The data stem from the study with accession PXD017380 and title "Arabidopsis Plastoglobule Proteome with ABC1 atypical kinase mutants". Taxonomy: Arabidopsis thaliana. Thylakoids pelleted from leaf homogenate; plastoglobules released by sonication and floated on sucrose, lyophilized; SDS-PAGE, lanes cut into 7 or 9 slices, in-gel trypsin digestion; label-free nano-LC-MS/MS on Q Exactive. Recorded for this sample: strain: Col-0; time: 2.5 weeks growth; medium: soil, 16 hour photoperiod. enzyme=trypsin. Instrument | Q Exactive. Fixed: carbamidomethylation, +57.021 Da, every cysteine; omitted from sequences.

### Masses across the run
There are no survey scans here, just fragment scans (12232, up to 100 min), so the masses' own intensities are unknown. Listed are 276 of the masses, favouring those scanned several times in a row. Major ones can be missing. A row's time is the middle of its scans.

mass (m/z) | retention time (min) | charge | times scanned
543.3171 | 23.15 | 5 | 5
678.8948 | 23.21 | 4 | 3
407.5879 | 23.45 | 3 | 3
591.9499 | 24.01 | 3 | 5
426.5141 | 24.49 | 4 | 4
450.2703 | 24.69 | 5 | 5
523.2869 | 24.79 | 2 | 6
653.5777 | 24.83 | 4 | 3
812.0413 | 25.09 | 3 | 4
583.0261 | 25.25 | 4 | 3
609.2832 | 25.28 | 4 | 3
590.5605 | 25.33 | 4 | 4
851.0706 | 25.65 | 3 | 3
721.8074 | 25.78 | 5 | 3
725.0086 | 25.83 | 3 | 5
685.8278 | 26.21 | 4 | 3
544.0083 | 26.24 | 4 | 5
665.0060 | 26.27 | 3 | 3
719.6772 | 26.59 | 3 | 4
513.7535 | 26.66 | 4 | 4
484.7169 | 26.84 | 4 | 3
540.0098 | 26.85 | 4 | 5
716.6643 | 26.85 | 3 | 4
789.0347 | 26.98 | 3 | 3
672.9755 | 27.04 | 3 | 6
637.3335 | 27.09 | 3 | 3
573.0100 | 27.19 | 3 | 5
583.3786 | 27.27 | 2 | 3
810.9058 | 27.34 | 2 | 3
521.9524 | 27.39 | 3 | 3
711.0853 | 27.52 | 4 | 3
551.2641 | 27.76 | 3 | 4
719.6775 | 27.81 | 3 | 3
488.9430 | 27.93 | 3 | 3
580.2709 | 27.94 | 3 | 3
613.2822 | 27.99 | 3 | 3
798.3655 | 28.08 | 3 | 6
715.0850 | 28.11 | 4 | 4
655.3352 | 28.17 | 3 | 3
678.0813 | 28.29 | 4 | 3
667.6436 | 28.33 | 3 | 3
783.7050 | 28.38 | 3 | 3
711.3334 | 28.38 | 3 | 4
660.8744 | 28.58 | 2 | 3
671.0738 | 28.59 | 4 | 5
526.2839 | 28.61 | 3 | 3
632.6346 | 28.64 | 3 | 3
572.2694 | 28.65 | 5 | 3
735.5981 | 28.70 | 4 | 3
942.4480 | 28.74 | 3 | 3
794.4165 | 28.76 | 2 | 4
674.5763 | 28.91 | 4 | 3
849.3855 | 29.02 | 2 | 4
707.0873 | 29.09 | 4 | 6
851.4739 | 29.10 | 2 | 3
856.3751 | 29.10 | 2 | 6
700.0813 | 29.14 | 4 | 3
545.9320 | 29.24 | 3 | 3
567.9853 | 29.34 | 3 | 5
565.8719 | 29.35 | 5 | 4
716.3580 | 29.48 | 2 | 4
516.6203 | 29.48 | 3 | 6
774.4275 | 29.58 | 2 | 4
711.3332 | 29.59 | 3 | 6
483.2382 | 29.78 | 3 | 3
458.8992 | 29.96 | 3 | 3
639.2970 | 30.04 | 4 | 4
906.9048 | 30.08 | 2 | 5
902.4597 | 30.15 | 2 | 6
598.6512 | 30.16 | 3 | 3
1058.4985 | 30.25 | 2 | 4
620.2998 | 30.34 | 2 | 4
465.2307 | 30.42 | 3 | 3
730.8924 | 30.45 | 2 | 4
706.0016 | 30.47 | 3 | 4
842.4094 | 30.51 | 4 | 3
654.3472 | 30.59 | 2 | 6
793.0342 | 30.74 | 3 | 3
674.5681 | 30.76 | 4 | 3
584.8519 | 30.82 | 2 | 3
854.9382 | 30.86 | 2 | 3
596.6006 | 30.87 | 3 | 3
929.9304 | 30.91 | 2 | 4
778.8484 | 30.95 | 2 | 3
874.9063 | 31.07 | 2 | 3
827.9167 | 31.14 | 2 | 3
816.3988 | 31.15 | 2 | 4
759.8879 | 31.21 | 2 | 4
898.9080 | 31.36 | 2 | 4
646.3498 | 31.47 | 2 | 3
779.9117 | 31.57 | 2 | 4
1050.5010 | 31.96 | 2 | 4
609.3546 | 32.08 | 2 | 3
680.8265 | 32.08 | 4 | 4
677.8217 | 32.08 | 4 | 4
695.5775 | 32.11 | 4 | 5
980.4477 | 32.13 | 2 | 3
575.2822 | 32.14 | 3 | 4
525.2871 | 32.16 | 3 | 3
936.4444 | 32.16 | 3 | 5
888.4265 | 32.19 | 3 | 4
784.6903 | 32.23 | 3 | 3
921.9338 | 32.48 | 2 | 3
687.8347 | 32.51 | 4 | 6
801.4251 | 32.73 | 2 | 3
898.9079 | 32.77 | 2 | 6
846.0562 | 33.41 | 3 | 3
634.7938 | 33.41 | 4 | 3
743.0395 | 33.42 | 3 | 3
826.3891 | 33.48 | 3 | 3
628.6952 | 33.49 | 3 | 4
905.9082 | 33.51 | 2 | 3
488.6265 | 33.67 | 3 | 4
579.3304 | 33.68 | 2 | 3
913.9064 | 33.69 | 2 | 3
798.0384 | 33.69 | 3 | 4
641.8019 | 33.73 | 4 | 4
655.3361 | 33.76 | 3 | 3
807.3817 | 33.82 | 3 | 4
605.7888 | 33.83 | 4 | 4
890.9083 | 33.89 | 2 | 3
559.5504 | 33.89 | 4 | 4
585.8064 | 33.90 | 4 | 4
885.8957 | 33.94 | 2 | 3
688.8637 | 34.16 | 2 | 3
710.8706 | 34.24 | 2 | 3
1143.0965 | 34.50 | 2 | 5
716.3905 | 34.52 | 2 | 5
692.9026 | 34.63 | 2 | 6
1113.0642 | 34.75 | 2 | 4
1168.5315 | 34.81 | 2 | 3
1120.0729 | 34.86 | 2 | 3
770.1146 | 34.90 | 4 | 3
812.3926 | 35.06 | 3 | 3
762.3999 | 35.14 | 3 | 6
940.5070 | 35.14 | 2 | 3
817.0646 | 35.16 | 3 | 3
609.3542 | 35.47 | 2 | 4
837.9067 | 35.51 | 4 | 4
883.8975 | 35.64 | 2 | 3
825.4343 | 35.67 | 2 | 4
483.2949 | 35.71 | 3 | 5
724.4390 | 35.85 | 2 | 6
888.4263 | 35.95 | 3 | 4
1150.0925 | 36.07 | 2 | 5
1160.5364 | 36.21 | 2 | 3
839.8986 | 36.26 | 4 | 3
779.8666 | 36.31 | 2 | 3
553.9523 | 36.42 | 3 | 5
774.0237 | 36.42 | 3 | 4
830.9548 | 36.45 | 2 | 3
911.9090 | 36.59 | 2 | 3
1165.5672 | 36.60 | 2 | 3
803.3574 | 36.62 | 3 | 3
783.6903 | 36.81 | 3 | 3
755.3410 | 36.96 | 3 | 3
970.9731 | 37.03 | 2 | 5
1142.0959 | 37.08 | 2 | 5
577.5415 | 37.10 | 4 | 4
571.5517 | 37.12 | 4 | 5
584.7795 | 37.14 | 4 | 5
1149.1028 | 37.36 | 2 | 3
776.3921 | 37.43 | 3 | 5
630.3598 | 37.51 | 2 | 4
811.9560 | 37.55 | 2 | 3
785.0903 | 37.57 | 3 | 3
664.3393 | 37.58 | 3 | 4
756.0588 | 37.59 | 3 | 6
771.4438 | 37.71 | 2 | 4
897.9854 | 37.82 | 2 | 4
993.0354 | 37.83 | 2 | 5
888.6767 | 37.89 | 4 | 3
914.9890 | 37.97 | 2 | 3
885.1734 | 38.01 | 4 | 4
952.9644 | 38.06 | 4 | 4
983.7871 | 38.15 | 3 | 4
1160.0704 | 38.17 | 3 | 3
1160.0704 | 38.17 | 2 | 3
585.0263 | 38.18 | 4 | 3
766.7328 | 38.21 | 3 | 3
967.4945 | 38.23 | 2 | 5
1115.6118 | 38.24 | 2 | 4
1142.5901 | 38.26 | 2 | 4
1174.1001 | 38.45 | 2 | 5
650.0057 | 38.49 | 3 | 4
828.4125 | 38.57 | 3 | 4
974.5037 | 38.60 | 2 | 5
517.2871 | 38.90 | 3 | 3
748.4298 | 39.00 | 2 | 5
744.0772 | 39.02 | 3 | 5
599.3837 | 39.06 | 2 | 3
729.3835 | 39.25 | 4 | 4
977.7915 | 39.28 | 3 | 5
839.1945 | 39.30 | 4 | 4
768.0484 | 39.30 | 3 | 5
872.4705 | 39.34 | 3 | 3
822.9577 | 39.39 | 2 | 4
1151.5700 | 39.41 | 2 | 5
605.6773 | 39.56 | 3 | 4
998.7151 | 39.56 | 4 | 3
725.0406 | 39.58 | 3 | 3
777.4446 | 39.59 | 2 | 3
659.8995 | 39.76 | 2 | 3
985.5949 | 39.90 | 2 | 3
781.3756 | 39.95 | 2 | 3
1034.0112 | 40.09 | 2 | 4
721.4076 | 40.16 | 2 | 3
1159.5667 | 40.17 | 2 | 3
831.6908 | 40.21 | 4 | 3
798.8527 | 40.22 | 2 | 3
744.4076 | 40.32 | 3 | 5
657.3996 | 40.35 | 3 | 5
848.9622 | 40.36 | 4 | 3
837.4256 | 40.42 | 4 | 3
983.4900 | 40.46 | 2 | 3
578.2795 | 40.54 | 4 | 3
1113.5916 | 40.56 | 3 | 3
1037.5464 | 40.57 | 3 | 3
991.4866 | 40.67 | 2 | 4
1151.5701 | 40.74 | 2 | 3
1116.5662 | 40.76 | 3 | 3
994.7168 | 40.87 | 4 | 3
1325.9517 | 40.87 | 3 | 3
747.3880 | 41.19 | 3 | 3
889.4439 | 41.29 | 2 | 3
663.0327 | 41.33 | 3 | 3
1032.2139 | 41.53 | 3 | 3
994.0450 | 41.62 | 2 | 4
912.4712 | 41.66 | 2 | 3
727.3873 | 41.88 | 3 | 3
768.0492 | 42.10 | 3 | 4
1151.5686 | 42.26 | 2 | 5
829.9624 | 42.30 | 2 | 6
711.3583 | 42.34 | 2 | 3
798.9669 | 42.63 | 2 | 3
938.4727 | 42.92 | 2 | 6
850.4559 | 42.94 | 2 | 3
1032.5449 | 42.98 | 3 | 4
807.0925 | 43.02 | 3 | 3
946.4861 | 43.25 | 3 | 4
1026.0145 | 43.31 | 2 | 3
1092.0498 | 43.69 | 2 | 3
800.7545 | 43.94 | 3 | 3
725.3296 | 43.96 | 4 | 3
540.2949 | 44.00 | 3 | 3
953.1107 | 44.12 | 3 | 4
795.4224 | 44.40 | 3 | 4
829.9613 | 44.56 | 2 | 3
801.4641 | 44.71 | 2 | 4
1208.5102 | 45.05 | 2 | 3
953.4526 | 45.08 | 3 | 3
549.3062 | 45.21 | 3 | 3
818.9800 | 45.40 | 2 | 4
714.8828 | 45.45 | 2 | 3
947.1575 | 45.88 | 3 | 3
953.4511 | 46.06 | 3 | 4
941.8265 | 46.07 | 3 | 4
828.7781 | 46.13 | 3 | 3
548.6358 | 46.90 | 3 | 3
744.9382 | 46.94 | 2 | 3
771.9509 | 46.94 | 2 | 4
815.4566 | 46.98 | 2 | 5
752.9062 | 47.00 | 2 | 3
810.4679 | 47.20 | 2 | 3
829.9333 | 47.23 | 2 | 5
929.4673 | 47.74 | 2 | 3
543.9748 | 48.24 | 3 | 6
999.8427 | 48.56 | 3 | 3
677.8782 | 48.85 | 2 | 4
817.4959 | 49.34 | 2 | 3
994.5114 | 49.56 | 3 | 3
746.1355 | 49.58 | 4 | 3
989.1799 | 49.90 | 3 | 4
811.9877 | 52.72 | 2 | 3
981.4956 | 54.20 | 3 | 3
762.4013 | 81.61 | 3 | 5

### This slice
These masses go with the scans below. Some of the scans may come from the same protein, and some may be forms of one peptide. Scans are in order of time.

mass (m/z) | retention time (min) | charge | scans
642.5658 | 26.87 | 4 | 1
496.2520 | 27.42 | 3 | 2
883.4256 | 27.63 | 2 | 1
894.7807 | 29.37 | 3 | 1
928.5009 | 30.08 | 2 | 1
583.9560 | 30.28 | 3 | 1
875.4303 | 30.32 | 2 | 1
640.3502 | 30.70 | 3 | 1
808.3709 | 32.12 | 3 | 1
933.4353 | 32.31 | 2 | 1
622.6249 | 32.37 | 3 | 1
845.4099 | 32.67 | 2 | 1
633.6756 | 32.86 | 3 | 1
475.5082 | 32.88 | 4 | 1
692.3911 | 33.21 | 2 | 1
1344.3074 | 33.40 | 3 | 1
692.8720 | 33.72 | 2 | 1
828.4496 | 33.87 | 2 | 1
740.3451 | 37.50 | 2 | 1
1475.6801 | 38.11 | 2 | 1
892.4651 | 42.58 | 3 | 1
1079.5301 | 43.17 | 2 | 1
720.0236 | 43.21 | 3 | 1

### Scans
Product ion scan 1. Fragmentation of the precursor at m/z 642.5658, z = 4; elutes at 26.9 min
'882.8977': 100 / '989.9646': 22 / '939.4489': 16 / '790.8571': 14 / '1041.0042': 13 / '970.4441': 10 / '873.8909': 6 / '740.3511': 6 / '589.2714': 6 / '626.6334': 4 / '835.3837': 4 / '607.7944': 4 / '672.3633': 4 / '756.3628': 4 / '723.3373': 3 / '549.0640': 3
Candidate peptides:
- ATITTTTLPSHDETKTESTEFEK (90%)
Source protein: Cytosolic sulfotransferase 18 (SOT18, Q9C9C9)
Explained peaks: 626.6334 = y16+++, 672.3633 = b7-H2O, 740.3511 = y6, 790.8571 = y13++, 873.8909 = y15-H2O++, 882.8977 = y15++, 939.4489 = y16++, 970.4441 = y8, 989.9646 = y17++

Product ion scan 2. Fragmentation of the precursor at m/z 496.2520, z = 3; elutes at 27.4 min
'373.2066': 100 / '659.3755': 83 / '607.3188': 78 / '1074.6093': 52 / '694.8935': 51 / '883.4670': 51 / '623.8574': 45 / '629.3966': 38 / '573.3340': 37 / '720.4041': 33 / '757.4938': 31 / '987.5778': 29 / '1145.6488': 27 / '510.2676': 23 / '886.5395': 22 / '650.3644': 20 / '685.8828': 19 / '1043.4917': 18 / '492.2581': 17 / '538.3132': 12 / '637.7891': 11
Candidate peptides:
- LVSGSCYLPHPEK (99%)
Source protein: Probable protein phosphatase 2C 80 (At5g66720, Q9LVQ8)
Explained peaks: 373.2066 = y3, 492.2581 = y4-H2O, 510.2676 = y4, 607.3188 = y5, 637.7891 = y11++, 720.4041 = y6, 883.4670 = y7, 1043.4917 = y8
Further peaks fit a co-eluting peptide: VAATASTEKLELVR [z=3] - 629.3966 = y5, 757.4938 = y6, 886.5395 = y7, 987.5778 = y8, 1074.6093 = y9, 1145.6488 = y10

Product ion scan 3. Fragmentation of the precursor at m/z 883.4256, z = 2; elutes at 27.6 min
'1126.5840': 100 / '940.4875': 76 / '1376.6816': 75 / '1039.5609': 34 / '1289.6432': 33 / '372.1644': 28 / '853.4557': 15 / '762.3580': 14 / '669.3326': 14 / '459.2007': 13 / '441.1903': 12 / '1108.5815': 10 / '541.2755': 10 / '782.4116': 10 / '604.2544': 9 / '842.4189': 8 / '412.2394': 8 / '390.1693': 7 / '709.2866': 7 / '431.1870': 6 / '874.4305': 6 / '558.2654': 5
Candidate peptides:
- ELM[+15.9949]SYSVSAIQEQHK (99%)
Source protein: Probable protein phosphatase 2C 80 (At5g66720, Q9LVQ8)
Explained peaks: 372.1644 = b3-H2O, 390.1693 = b3, 541.2755 = y4, 669.3326 = y5, 709.2866 = b6-H2O, 762.3580 = y13++, 782.4116 = y6, 853.4557 = y7, 874.4305 = parent-H2O++, 940.4875 = y8, 1039.5609 = y9, 1108.5815 = y10-H2O, 1126.5840 = y10, 1289.6432 = y11, 1376.6816 = y12

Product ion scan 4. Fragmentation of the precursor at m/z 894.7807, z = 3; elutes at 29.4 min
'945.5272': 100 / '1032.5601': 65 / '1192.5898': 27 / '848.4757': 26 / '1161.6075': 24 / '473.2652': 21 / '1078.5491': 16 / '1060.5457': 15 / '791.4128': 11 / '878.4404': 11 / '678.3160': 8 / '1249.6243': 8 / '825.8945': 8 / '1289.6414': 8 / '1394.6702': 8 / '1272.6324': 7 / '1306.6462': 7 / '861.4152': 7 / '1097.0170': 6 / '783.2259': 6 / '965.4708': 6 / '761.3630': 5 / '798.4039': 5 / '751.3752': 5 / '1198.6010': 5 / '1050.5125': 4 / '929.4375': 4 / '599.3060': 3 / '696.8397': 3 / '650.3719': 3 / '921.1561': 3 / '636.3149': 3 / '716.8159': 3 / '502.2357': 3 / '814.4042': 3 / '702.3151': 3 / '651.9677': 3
Candidate peptides:
- SVGPAHELSSLNGGSQESPPTTTTSLK (99%)
Source protein: Probable protein phosphatase 2C 80 (At5g66720, Q9LVQ8)
Explained peaks: 473.2652 = y9++, 599.3060 = PPTTTT internal, 636.3149 = y12-H2O++, 650.3719 = y6, 678.3160 = b7, 761.3630 = b16++, 791.4128 = b8, 825.8945 = b17++, 848.4757 = y8, 878.4404 = b9, 945.5272 = y9, 965.4708 = b10, 1032.5601 = y10, 1060.5457 = b11-H2O, 1078.5491 = b11, 1161.6075 = y11, 1192.5898 = b12, 1249.6243 = b13, 1272.6324 = y12-NH3, 1289.6414 = y12, 1306.6462 = b14

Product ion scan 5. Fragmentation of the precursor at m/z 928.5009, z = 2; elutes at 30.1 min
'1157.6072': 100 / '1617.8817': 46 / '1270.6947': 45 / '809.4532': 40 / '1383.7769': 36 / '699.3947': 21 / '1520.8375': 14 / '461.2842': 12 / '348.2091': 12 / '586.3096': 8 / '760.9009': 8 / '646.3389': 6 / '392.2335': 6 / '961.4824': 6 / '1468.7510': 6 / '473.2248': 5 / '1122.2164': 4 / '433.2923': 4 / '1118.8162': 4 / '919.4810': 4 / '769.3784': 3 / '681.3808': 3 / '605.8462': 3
Candidate peptides:
- THPHLLPVTVDEQLEK (90%)
Source protein: hypothetical protein (AT9943_LOCUS2717, A0A7G2E0N1)
Explained peaks: 461.2842 = PHLL internal, 473.2248 = b4, 586.3096 = b5, 646.3389 = y5, 681.3808 = b6-H2O, 699.3947 = b6, 809.4532 = y14++, 919.4810 = parent-H2O++, 961.4824 = y8, 1157.6072 = y10, 1270.6947 = y11, 1383.7769 = y12, 1520.8375 = y13, 1617.8817 = y14

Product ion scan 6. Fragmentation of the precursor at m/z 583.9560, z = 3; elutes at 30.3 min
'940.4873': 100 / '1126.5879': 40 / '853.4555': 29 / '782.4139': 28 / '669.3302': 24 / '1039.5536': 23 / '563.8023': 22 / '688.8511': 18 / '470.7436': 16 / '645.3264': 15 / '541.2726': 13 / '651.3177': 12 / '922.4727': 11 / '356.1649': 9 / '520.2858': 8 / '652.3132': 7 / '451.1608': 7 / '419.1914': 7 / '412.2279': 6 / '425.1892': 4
Compared with scan 3, the neutral mass is about 15.99 Da lighter. Recurring here: that scan's y4, y5, y6, y7, y8, y9 and y10.
Candidate peptides:
- ELMSYSVSAIQEQHK (99%)
Source protein: Probable protein phosphatase 2C 80 (At5g66720, Q9LVQ8)
Explained peaks: 356.1649 = b3-H2O, 412.2279 = y3, 470.7436 = y8++, 520.2858 = y9++, 541.2726 = y4, 563.8023 = y10++, 645.3264 = y11++, 651.3177 = y5-H2O, 652.3132 = y5-NH3, 669.3302 = y5, 688.8511 = y12++, 782.4139 = y6, 853.4555 = y7, 922.4727 = y8-H2O, 940.4873 = y8, 1039.5536 = y9, 1126.5879 = y10

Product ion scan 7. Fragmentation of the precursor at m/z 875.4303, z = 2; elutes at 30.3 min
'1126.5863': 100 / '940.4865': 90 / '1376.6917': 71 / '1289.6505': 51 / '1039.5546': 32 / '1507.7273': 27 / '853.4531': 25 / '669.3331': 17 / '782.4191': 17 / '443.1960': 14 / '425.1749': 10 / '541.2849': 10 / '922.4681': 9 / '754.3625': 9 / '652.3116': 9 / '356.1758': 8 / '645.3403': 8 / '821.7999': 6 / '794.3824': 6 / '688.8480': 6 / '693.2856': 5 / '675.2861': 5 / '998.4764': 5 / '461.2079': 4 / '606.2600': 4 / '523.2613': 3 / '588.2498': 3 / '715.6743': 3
The same neutral mass as scan 6, in a different charge state and at about the same time. The peaks in common include scan 6's y5, y6, y7, y8, y9, y10 and y12++.
Candidate peptides:
- ELMSYSVSAIQEQHK (99%)
Source protein: Probable protein phosphatase 2C 80 (At5g66720, Q9LVQ8)
Explained peaks: 443.1960 = b4-H2O, 461.2079 = b4, 523.2613 = y4-H2O, 606.2600 = b5-H2O, 652.3116 = y5-NH3, 669.3331 = y5, 688.8480 = y12++, 693.2856 = b6-H2O, 754.3625 = y13++, 782.4191 = y6, 853.4531 = y7, 922.4681 = y8-H2O, 940.4865 = y8, 1039.5546 = y9, 1126.5863 = y10, 1289.6505 = y11, 1376.6917 = y12, 1507.7273 = y13

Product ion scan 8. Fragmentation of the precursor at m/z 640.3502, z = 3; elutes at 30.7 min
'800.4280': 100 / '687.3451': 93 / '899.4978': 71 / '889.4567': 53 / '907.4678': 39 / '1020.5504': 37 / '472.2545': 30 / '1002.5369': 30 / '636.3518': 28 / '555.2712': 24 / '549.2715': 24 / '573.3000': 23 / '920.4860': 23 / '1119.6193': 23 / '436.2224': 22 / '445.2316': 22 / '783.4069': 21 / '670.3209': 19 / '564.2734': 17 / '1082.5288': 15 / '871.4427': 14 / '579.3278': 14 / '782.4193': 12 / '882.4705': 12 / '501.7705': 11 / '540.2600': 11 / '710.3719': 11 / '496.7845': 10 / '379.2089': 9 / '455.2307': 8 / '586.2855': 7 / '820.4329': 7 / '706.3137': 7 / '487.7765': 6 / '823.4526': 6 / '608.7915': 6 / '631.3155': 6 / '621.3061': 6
Candidate peptides:
- LHQSLGPSSIVLNTPAER (99%)
Source protein: Protein kinase domain-containing protein (AXX17_At5g16450, A0A178UAA2)
Explained peaks: 379.2089 = b3, 445.2316 = b9-H2O++, 455.2307 = y4-NH3, 472.2545 = y4, 501.7705 = b10-H2O++, 573.3000 = y5, 579.3278 = b5, 636.3518 = b6, 670.3209 = y6-NH3, 687.3451 = y6, 782.4193 = y7-H2O, 783.4069 = y7-NH3, 800.4280 = y7, 820.4329 = b8, 882.4705 = y8-NH3, 889.4567 = b9-H2O, 899.4978 = y8, 907.4678 = b9, 1002.5369 = b10-H2O, 1020.5504 = b10, 1119.6193 = b11

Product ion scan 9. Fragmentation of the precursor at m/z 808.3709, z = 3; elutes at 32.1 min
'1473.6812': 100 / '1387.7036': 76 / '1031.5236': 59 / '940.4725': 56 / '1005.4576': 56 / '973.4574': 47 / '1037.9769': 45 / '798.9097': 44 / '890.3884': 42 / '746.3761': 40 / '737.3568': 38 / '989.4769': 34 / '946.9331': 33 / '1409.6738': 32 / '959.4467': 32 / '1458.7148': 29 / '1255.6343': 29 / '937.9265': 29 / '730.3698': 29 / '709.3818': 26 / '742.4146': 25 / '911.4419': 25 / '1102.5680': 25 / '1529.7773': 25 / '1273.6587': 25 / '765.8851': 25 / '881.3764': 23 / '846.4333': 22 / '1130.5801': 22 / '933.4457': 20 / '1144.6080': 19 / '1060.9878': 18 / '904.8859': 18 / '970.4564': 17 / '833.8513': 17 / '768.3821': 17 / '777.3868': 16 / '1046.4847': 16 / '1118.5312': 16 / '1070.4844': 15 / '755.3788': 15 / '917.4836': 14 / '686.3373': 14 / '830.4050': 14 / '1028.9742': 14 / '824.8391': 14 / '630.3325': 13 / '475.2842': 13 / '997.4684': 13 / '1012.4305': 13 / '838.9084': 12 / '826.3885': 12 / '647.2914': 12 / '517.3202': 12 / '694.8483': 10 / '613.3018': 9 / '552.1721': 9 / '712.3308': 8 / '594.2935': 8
Candidate peptides:
- AGGVEADM[+15.9949]M[+15.9949]AANELNAHSFLQSK (99%)
Source protein: Protein kinase domain-containing protein (AXX17_At5g16450, A0A178UAA2)
Explained peaks: 475.2842 = y4, 709.3818 = y6, 830.4050 = y15-NH3++, 838.9084 = y15++, 846.4333 = y7, 917.4836 = y8, 973.4574 = y18-CH4SO++, 1005.4576 = y18++, 1031.5236 = y9, 1060.9878 = y19-H2O++, 1144.6080 = y10, 1255.6343 = y11-H2O, 1273.6587 = y11, 1387.7036 = y12, 1458.7148 = y13, 1529.7773 = y14

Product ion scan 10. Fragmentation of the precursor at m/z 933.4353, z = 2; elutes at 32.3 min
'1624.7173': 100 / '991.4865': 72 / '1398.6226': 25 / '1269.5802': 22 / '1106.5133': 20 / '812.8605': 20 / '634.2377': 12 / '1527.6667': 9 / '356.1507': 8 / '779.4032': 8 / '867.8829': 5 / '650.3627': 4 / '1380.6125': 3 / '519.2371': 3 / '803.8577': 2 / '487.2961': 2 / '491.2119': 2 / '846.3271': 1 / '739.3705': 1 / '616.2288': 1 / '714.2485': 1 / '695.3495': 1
Candidate peptides:
- IQPEEYDPDEYAIQR (99%)
Source protein: hypothetical protein (AT9943_LOCUS2717, A0A7G2E0N1)
Explained peaks: 487.2961 = y4, 634.2377 = PEEYD internal, 650.3627 = y5, 779.4032 = y6, 803.8577 = y13-H2O++, 812.8605 = y13++, 867.8829 = y14-H2O++, 991.4865 = y8, 1106.5133 = y9, 1269.5802 = y10, 1380.6125 = y11-H2O, 1398.6226 = y11, 1527.6667 = y12, 1624.7173 = y13

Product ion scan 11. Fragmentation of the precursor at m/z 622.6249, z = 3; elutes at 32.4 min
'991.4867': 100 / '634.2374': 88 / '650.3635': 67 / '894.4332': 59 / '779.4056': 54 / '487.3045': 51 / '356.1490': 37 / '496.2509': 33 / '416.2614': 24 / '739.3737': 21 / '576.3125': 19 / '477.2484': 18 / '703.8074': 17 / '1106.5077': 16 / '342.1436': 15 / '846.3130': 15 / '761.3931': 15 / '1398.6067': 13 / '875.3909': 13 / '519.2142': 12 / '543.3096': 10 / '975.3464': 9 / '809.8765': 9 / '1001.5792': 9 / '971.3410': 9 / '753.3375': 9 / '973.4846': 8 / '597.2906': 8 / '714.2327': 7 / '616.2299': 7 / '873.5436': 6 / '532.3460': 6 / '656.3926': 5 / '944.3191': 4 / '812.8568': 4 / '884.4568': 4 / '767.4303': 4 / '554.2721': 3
The same neutral mass as scan 10, in a different charge state and at about the same time. The peaks in common include that scan's y4, y5, y6, y8, y9, y11 and y13++.
Candidate peptides:
- IQPEEYDPDEYAIQR (99%)
Source protein: hypothetical protein (AT9943_LOCUS2717, A0A7G2E0N1)
Explained peaks: 356.1490 = PEE internal, 416.2614 = y3, 487.3045 = y4, 496.2509 = y8++, 597.2906 = b5, 634.2374 = PEEYD internal, 650.3635 = y5, 761.3931 = y6-H2O, 779.4056 = y6, 812.8568 = y13++, 875.3909 = b7, 894.4332 = y7, 973.4846 = y8-H2O, 991.4867 = y8, 1106.5077 = y9, 1398.6067 = y11

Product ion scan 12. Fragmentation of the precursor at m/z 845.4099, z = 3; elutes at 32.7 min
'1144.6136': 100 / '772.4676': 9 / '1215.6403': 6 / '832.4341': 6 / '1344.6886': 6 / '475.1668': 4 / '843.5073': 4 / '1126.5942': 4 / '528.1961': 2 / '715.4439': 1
Candidate peptides:
- EDSELSALTLMEAPLVDM[+15.9949]EIRGV (55%)
Source protein: ATPase GET3B (GET3B, A1L4Y1), if the peptide is right
Explained peaks: 1126.5942 = y10-H2O, 1144.6136 = y10, 1215.6403 = y11, 1344.6886 = y12

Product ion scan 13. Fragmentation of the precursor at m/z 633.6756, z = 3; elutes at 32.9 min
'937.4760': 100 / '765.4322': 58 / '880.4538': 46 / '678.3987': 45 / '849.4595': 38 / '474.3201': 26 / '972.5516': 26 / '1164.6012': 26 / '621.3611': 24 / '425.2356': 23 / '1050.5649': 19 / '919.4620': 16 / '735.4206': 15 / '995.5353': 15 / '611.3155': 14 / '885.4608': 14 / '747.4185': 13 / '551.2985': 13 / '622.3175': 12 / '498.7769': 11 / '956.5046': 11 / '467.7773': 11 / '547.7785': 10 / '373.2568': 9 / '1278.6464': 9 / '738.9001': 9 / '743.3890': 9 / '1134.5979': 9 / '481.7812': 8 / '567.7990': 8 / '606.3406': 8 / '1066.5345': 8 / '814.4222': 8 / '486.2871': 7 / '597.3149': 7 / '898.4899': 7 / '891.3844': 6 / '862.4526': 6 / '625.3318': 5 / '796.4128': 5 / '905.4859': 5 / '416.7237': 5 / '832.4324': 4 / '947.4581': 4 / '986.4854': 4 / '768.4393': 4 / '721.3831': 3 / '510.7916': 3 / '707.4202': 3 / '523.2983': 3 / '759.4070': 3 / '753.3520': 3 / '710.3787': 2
Candidate peptides:
- DKGLHAINLGDSGFTVVR (99%)
Source protein: Probable protein phosphatase 2C 80 (At5g66720, Q9LVQ8)
Explained peaks: 373.2568 = y3, 416.7237 = b8-NH3++, 425.2356 = b8++, 481.7812 = b9++, 523.2983 = a5, 551.2985 = b5, 567.7990 = b11++, 611.3155 = b12++, 621.3611 = y5, 678.3987 = y6, 707.4202 = a7, 735.4206 = b7, 743.3890 = y14++, 747.4185 = y7-H2O, 765.4322 = y7, 832.4324 = b8-NH3, 849.4595 = b8, 862.4526 = y8-H2O, 880.4538 = y8, 919.4620 = y9-H2O, 937.4760 = y9, 1050.5649 = y10, 1134.5979 = b11, 1164.6012 = y11, 1278.6464 = b13

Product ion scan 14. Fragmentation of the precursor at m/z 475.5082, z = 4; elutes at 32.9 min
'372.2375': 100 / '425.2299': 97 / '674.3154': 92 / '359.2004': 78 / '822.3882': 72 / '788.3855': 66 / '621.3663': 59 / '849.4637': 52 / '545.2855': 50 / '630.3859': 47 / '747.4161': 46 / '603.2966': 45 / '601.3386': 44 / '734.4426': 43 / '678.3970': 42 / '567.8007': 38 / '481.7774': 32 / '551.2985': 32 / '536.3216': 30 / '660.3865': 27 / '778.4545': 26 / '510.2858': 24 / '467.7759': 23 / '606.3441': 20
The same neutral mass as scan 13, at another charge and at about the same time. The peaks in common include that scan's b5, b8, b8++, b9++, b11++, y5 and y6.
Candidate peptides:
- DKGLHAINLGDSGFTVVR (90%)
Source protein: Probable protein phosphatase 2C 80 (At5g66720, Q9LVQ8)
Explained peaks: 359.2004 = b7-H2O++, 425.2299 = b8++, 481.7774 = b9++, 510.2858 = b10++, 551.2985 = b5, 567.8007 = b11++, 621.3663 = y5, 660.3865 = y6-H2O, 678.3970 = y6, 747.4161 = y7-H2O, 849.4637 = b8

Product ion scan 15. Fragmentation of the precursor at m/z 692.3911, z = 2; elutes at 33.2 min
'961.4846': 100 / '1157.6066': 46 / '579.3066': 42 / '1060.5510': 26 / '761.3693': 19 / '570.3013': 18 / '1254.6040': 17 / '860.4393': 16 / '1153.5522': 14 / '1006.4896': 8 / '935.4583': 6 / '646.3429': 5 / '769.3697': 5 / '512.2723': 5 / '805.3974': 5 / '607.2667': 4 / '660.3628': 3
Against scan 5, the neutral mass is about 472.22 Da lighter. The peaks in common include scan 5's y5, y8 and y10.
Candidate peptides:
- LLPVTVDEQLEK (99%)
Source protein: hypothetical protein (AT9943_LOCUS2717, A0A7G2E0N1)
Explained peaks: 512.2723 = PVTVD internal, 570.3013 = y10-H2O++, 579.3066 = y10++, 646.3429 = y5, 761.3693 = y6, 860.4393 = y7, 961.4846 = y8, 1060.5510 = y9, 1157.6066 = y10

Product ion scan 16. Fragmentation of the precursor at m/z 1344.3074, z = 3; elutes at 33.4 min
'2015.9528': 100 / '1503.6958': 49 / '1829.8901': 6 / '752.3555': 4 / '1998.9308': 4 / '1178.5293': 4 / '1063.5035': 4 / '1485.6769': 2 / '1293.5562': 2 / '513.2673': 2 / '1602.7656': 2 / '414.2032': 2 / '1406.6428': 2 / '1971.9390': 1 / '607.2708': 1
Candidate peptides: unknown

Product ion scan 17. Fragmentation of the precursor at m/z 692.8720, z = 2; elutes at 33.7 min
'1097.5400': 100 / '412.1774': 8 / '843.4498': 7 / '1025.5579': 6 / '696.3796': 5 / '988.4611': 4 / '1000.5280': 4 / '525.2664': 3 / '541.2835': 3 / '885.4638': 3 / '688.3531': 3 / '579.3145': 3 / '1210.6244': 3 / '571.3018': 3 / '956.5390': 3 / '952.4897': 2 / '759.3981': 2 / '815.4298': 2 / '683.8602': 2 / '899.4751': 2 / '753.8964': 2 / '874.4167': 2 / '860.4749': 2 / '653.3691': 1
Candidate peptides:
- [-17.0265]-QTQALFGRPDIR (90%)
Source protein: hypothetical protein (AT9943_LOCUS2717, A0A7G2E0N1)
Explained peaks: 525.2664 = b5, 683.8602 = parent-H2O++, 696.3796 = y6-NH3, 843.4498 = y7-NH3, 860.4749 = y7, 885.4638 = b8, 956.5390 = y8-NH3, 1097.5400 = b10, 1210.6244 = b11

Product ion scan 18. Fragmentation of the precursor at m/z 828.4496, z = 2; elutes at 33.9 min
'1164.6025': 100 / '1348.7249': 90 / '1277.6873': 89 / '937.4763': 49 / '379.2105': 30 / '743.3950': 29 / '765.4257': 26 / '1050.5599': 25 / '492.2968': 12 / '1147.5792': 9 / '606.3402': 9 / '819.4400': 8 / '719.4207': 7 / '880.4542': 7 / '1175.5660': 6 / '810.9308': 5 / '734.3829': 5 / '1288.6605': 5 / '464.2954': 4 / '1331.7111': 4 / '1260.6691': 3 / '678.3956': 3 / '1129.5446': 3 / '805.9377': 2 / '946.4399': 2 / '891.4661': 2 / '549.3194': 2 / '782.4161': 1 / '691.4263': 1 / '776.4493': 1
Relative to scan 13, this peptide measures about 243.12 Da lighter. The peaks in common include that scan's y6, y7, y8, y9, y10, y11 and y14++. Shifted by that mass: that scan's b7 to 492.2968 (b5 here), b8 to 606.3402 (b6 here), b11 to 891.4661 (b9 here).
Candidate peptides:
- GLHAINLGDSGFTVVR (99%)
Source protein: Probable protein phosphatase 2C 80 (At5g66720, Q9LVQ8)
Explained peaks: 379.2105 = b4, 464.2954 = a5, 492.2968 = b5, 606.3402 = b6, 678.3956 = y6, 691.4263 = a7, 719.4207 = b7, 743.3950 = y14++, 765.4257 = y7, 776.4493 = b8, 819.4400 = parent-H2O++, 880.4542 = y8, 891.4661 = b9, 937.4763 = y9, 1050.5599 = y10, 1147.5792 = y11-NH3, 1164.6025 = y11, 1260.6691 = y12-NH3, 1277.6873 = y12, 1348.7249 = y13

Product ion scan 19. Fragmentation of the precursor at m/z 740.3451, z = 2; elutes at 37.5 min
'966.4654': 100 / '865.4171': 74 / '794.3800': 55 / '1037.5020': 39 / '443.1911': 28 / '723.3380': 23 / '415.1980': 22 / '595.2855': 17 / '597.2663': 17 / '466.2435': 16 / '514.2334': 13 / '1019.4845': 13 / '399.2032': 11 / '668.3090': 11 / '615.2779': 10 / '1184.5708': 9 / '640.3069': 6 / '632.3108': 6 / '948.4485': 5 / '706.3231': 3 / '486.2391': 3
Candidate peptides:
- [-17.0265]-QSPFATAAQEAGYR (99%)
Source protein: Probable protein phosphatase 2C 80 (At5g66720, Q9LVQ8)
Explained peaks: 415.1980 = a4, 443.1911 = b4, 466.2435 = y4, 486.2391 = a5, 514.2334 = b5, 595.2855 = y5, 597.2663 = b6-H2O, 615.2779 = b6, 632.3108 = y12-H2O++, 668.3090 = b7-H2O, 706.3231 = y6-NH3, 723.3380 = y6, 794.3800 = y7, 865.4171 = y8, 948.4485 = y9-H2O, 966.4654 = y9, 1019.4845 = y10-H2O, 1037.5020 = y10, 1184.5708 = y11

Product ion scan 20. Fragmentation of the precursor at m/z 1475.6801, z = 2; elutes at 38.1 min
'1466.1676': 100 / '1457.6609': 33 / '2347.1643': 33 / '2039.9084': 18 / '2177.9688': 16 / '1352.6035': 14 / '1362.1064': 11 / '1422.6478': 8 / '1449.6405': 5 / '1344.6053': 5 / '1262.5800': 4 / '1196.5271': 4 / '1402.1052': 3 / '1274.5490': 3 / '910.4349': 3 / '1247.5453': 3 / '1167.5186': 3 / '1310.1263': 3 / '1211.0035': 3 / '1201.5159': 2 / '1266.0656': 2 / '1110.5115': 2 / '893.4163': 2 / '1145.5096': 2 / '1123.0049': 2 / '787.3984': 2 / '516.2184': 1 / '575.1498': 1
Candidate peptides: unknown

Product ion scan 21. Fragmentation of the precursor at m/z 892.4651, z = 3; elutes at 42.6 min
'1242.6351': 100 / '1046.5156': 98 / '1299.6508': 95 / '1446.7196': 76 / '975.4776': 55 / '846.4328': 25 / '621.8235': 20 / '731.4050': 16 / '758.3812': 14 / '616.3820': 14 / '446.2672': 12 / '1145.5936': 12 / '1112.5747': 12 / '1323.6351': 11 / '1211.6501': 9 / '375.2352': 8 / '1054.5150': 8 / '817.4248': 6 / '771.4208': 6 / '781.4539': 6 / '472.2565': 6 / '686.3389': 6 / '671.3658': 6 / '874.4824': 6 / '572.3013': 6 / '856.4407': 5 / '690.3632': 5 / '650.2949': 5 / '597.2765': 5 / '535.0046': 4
Candidate peptides:
- VSAVGFGASPLGSVFGPVAEDDAVATVR (90%)
Source protein: L-galactose dehydrogenase (LGALDH, O81884)
Explained peaks: 375.2352 = y3, 446.2672 = y4, 616.3820 = y6, 621.8235 = y12++, 731.4050 = y7, 758.3812 = b9-H2O, 846.4328 = y8, 975.4776 = y9, 1046.5156 = y10, 1112.5747 = b13-H2O, 1145.5936 = y11, 1211.6501 = b14-H2O, 1242.6351 = y12, 1299.6508 = y13, 1446.7196 = y14

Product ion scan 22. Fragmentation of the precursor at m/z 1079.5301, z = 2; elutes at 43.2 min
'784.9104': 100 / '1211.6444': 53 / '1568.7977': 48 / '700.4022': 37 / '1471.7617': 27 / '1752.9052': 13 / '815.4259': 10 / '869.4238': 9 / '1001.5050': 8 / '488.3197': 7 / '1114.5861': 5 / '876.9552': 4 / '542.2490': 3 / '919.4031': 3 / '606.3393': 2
Candidate peptides:
- FEEPSPPYPLWDPDSLIR (99%)
Source protein: hypothetical protein (AT9943_LOCUS2717, A0A7G2E0N1)
Explained peaks: 488.3197 = y4, 700.4022 = y6, 784.9104 = y13++, 815.4259 = y7, 876.9552 = y15++, 1001.5050 = y8, 1114.5861 = y9, 1211.6444 = y10, 1471.7617 = y12, 1568.7977 = y13, 1752.9052 = y15

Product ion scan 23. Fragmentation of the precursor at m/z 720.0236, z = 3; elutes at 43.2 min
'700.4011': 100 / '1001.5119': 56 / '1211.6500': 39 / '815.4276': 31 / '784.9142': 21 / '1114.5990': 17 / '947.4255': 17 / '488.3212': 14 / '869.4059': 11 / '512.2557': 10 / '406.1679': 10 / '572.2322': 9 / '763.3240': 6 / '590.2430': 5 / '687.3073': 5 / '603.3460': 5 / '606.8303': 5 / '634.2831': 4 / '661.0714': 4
Same neutral mass as scan 22, in a different charge state and at about the same time. Shared peaks include scan 22's y4, y6, y7, y8, y9, y10 and y13++.
Candidate peptides:
- FEEPSPPYPLWDPDSLIR (99%)
Source protein: hypothetical protein (AT9943_LOCUS2717, A0A7G2E0N1)
Explained peaks: 406.1679 = b3, 488.3212 = y4, 512.2557 = PLWD internal, 572.2322 = b5-H2O, 590.2430 = b5, 603.3460 = y5, 687.3073 = b6, 700.4011 = y6, 784.9142 = y13++, 815.4276 = y7, 947.4255 = b8, 1001.5119 = y8, 1114.5990 = y9, 1211.6500 = y10

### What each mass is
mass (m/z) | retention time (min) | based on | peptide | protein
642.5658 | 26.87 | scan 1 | ATITTTTLPSHDETKTESTEFEK | SOT18
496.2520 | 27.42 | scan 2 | LVSGSCYLPHPEK | At5g66720
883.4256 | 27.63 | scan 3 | ELM[+15.9949]SYSVSAIQEQHK | At5g66720
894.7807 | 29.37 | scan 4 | SVGPAHELSSLNGGSQESPPTTTTSLK | At5g66720
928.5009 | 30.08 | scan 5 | THPHLLPVTVDEQLEK | hypothetical protein (A0A7G2E0N1)
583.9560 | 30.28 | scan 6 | ELMSYSVSAIQEQHK | At5g66720
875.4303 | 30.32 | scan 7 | ELMSYSVSAIQEQHK | At5g66720
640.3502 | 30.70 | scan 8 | LHQSLGPSSIVLNTPAER | Protein kinase domain-containing protein (A0A178UAA2)
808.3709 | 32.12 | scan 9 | AGGVEADM[+15.9949]M[+15.9949]AANELNAHSFLQSK | Protein kinase domain-containing protein (A0A178UAA2)
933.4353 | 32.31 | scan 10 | IQPEEYDPDEYAIQR | hypothetical protein (A0A7G2E0N1)
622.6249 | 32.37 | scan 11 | IQPEEYDPDEYAIQR | hypothetical protein (A0A7G2E0N1)
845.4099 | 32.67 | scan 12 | EDSELSALTLMEAPLVDM[+15.9949]EIRGV (uncertain) | GET3B, if the peptide is right
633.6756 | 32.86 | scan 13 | DKGLHAINLGDSGFTVVR | At5g66720
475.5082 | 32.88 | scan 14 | DKGLHAINLGDSGFTVVR | At5g66720
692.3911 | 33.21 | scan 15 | LLPVTVDEQLEK | hypothetical protein (A0A7G2E0N1)
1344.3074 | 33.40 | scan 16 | unlabelled | -
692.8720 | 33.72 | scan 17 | [-17.0265]-QTQALFGRPDIR | hypothetical protein (A0A7G2E0N1)
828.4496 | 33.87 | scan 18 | GLHAINLGDSGFTVVR | At5g66720
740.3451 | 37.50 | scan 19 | [-17.0265]-QSPFATAAQEAGYR | At5g66720
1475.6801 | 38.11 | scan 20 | unlabelled | -
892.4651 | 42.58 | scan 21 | VSAVGFGASPLGSVFGPVAEDDAVATVR | LGALDH
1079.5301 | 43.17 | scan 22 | FEEPSPPYPLWDPDSLIR | hypothetical protein (A0A7G2E0N1)
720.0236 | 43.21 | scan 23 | FEEPSPPYPLWDPDSLIR | hypothetical protein (A0A7G2E0N1)

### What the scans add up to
- Scans 2, 3, 4, 6, 7, 13, 14, 18 and 19: 6 peptides of Probable protein phosphatase 2C 80 (At5g66720, Q9LVQ8). These scans cover residues 140-166, 170-182, 222-236, 268-285 and 382-395 of its 414 residues.
- Scans 5, 10, 11, 15, 17, 22 and 23: 5 peptides of hypothetical protein (AT9943_LOCUS2717, A0A7G2E0N1). These scans cover residues 97-112, 271-303 and 343-354 of its 406 residues.
- Scans 8 and 9: 2 peptides of Protein kinase domain-containing protein (AXX17_At5g16450, A0A178UAA2). These scans cover residues 185-207 and 295-312 of its 468 residues.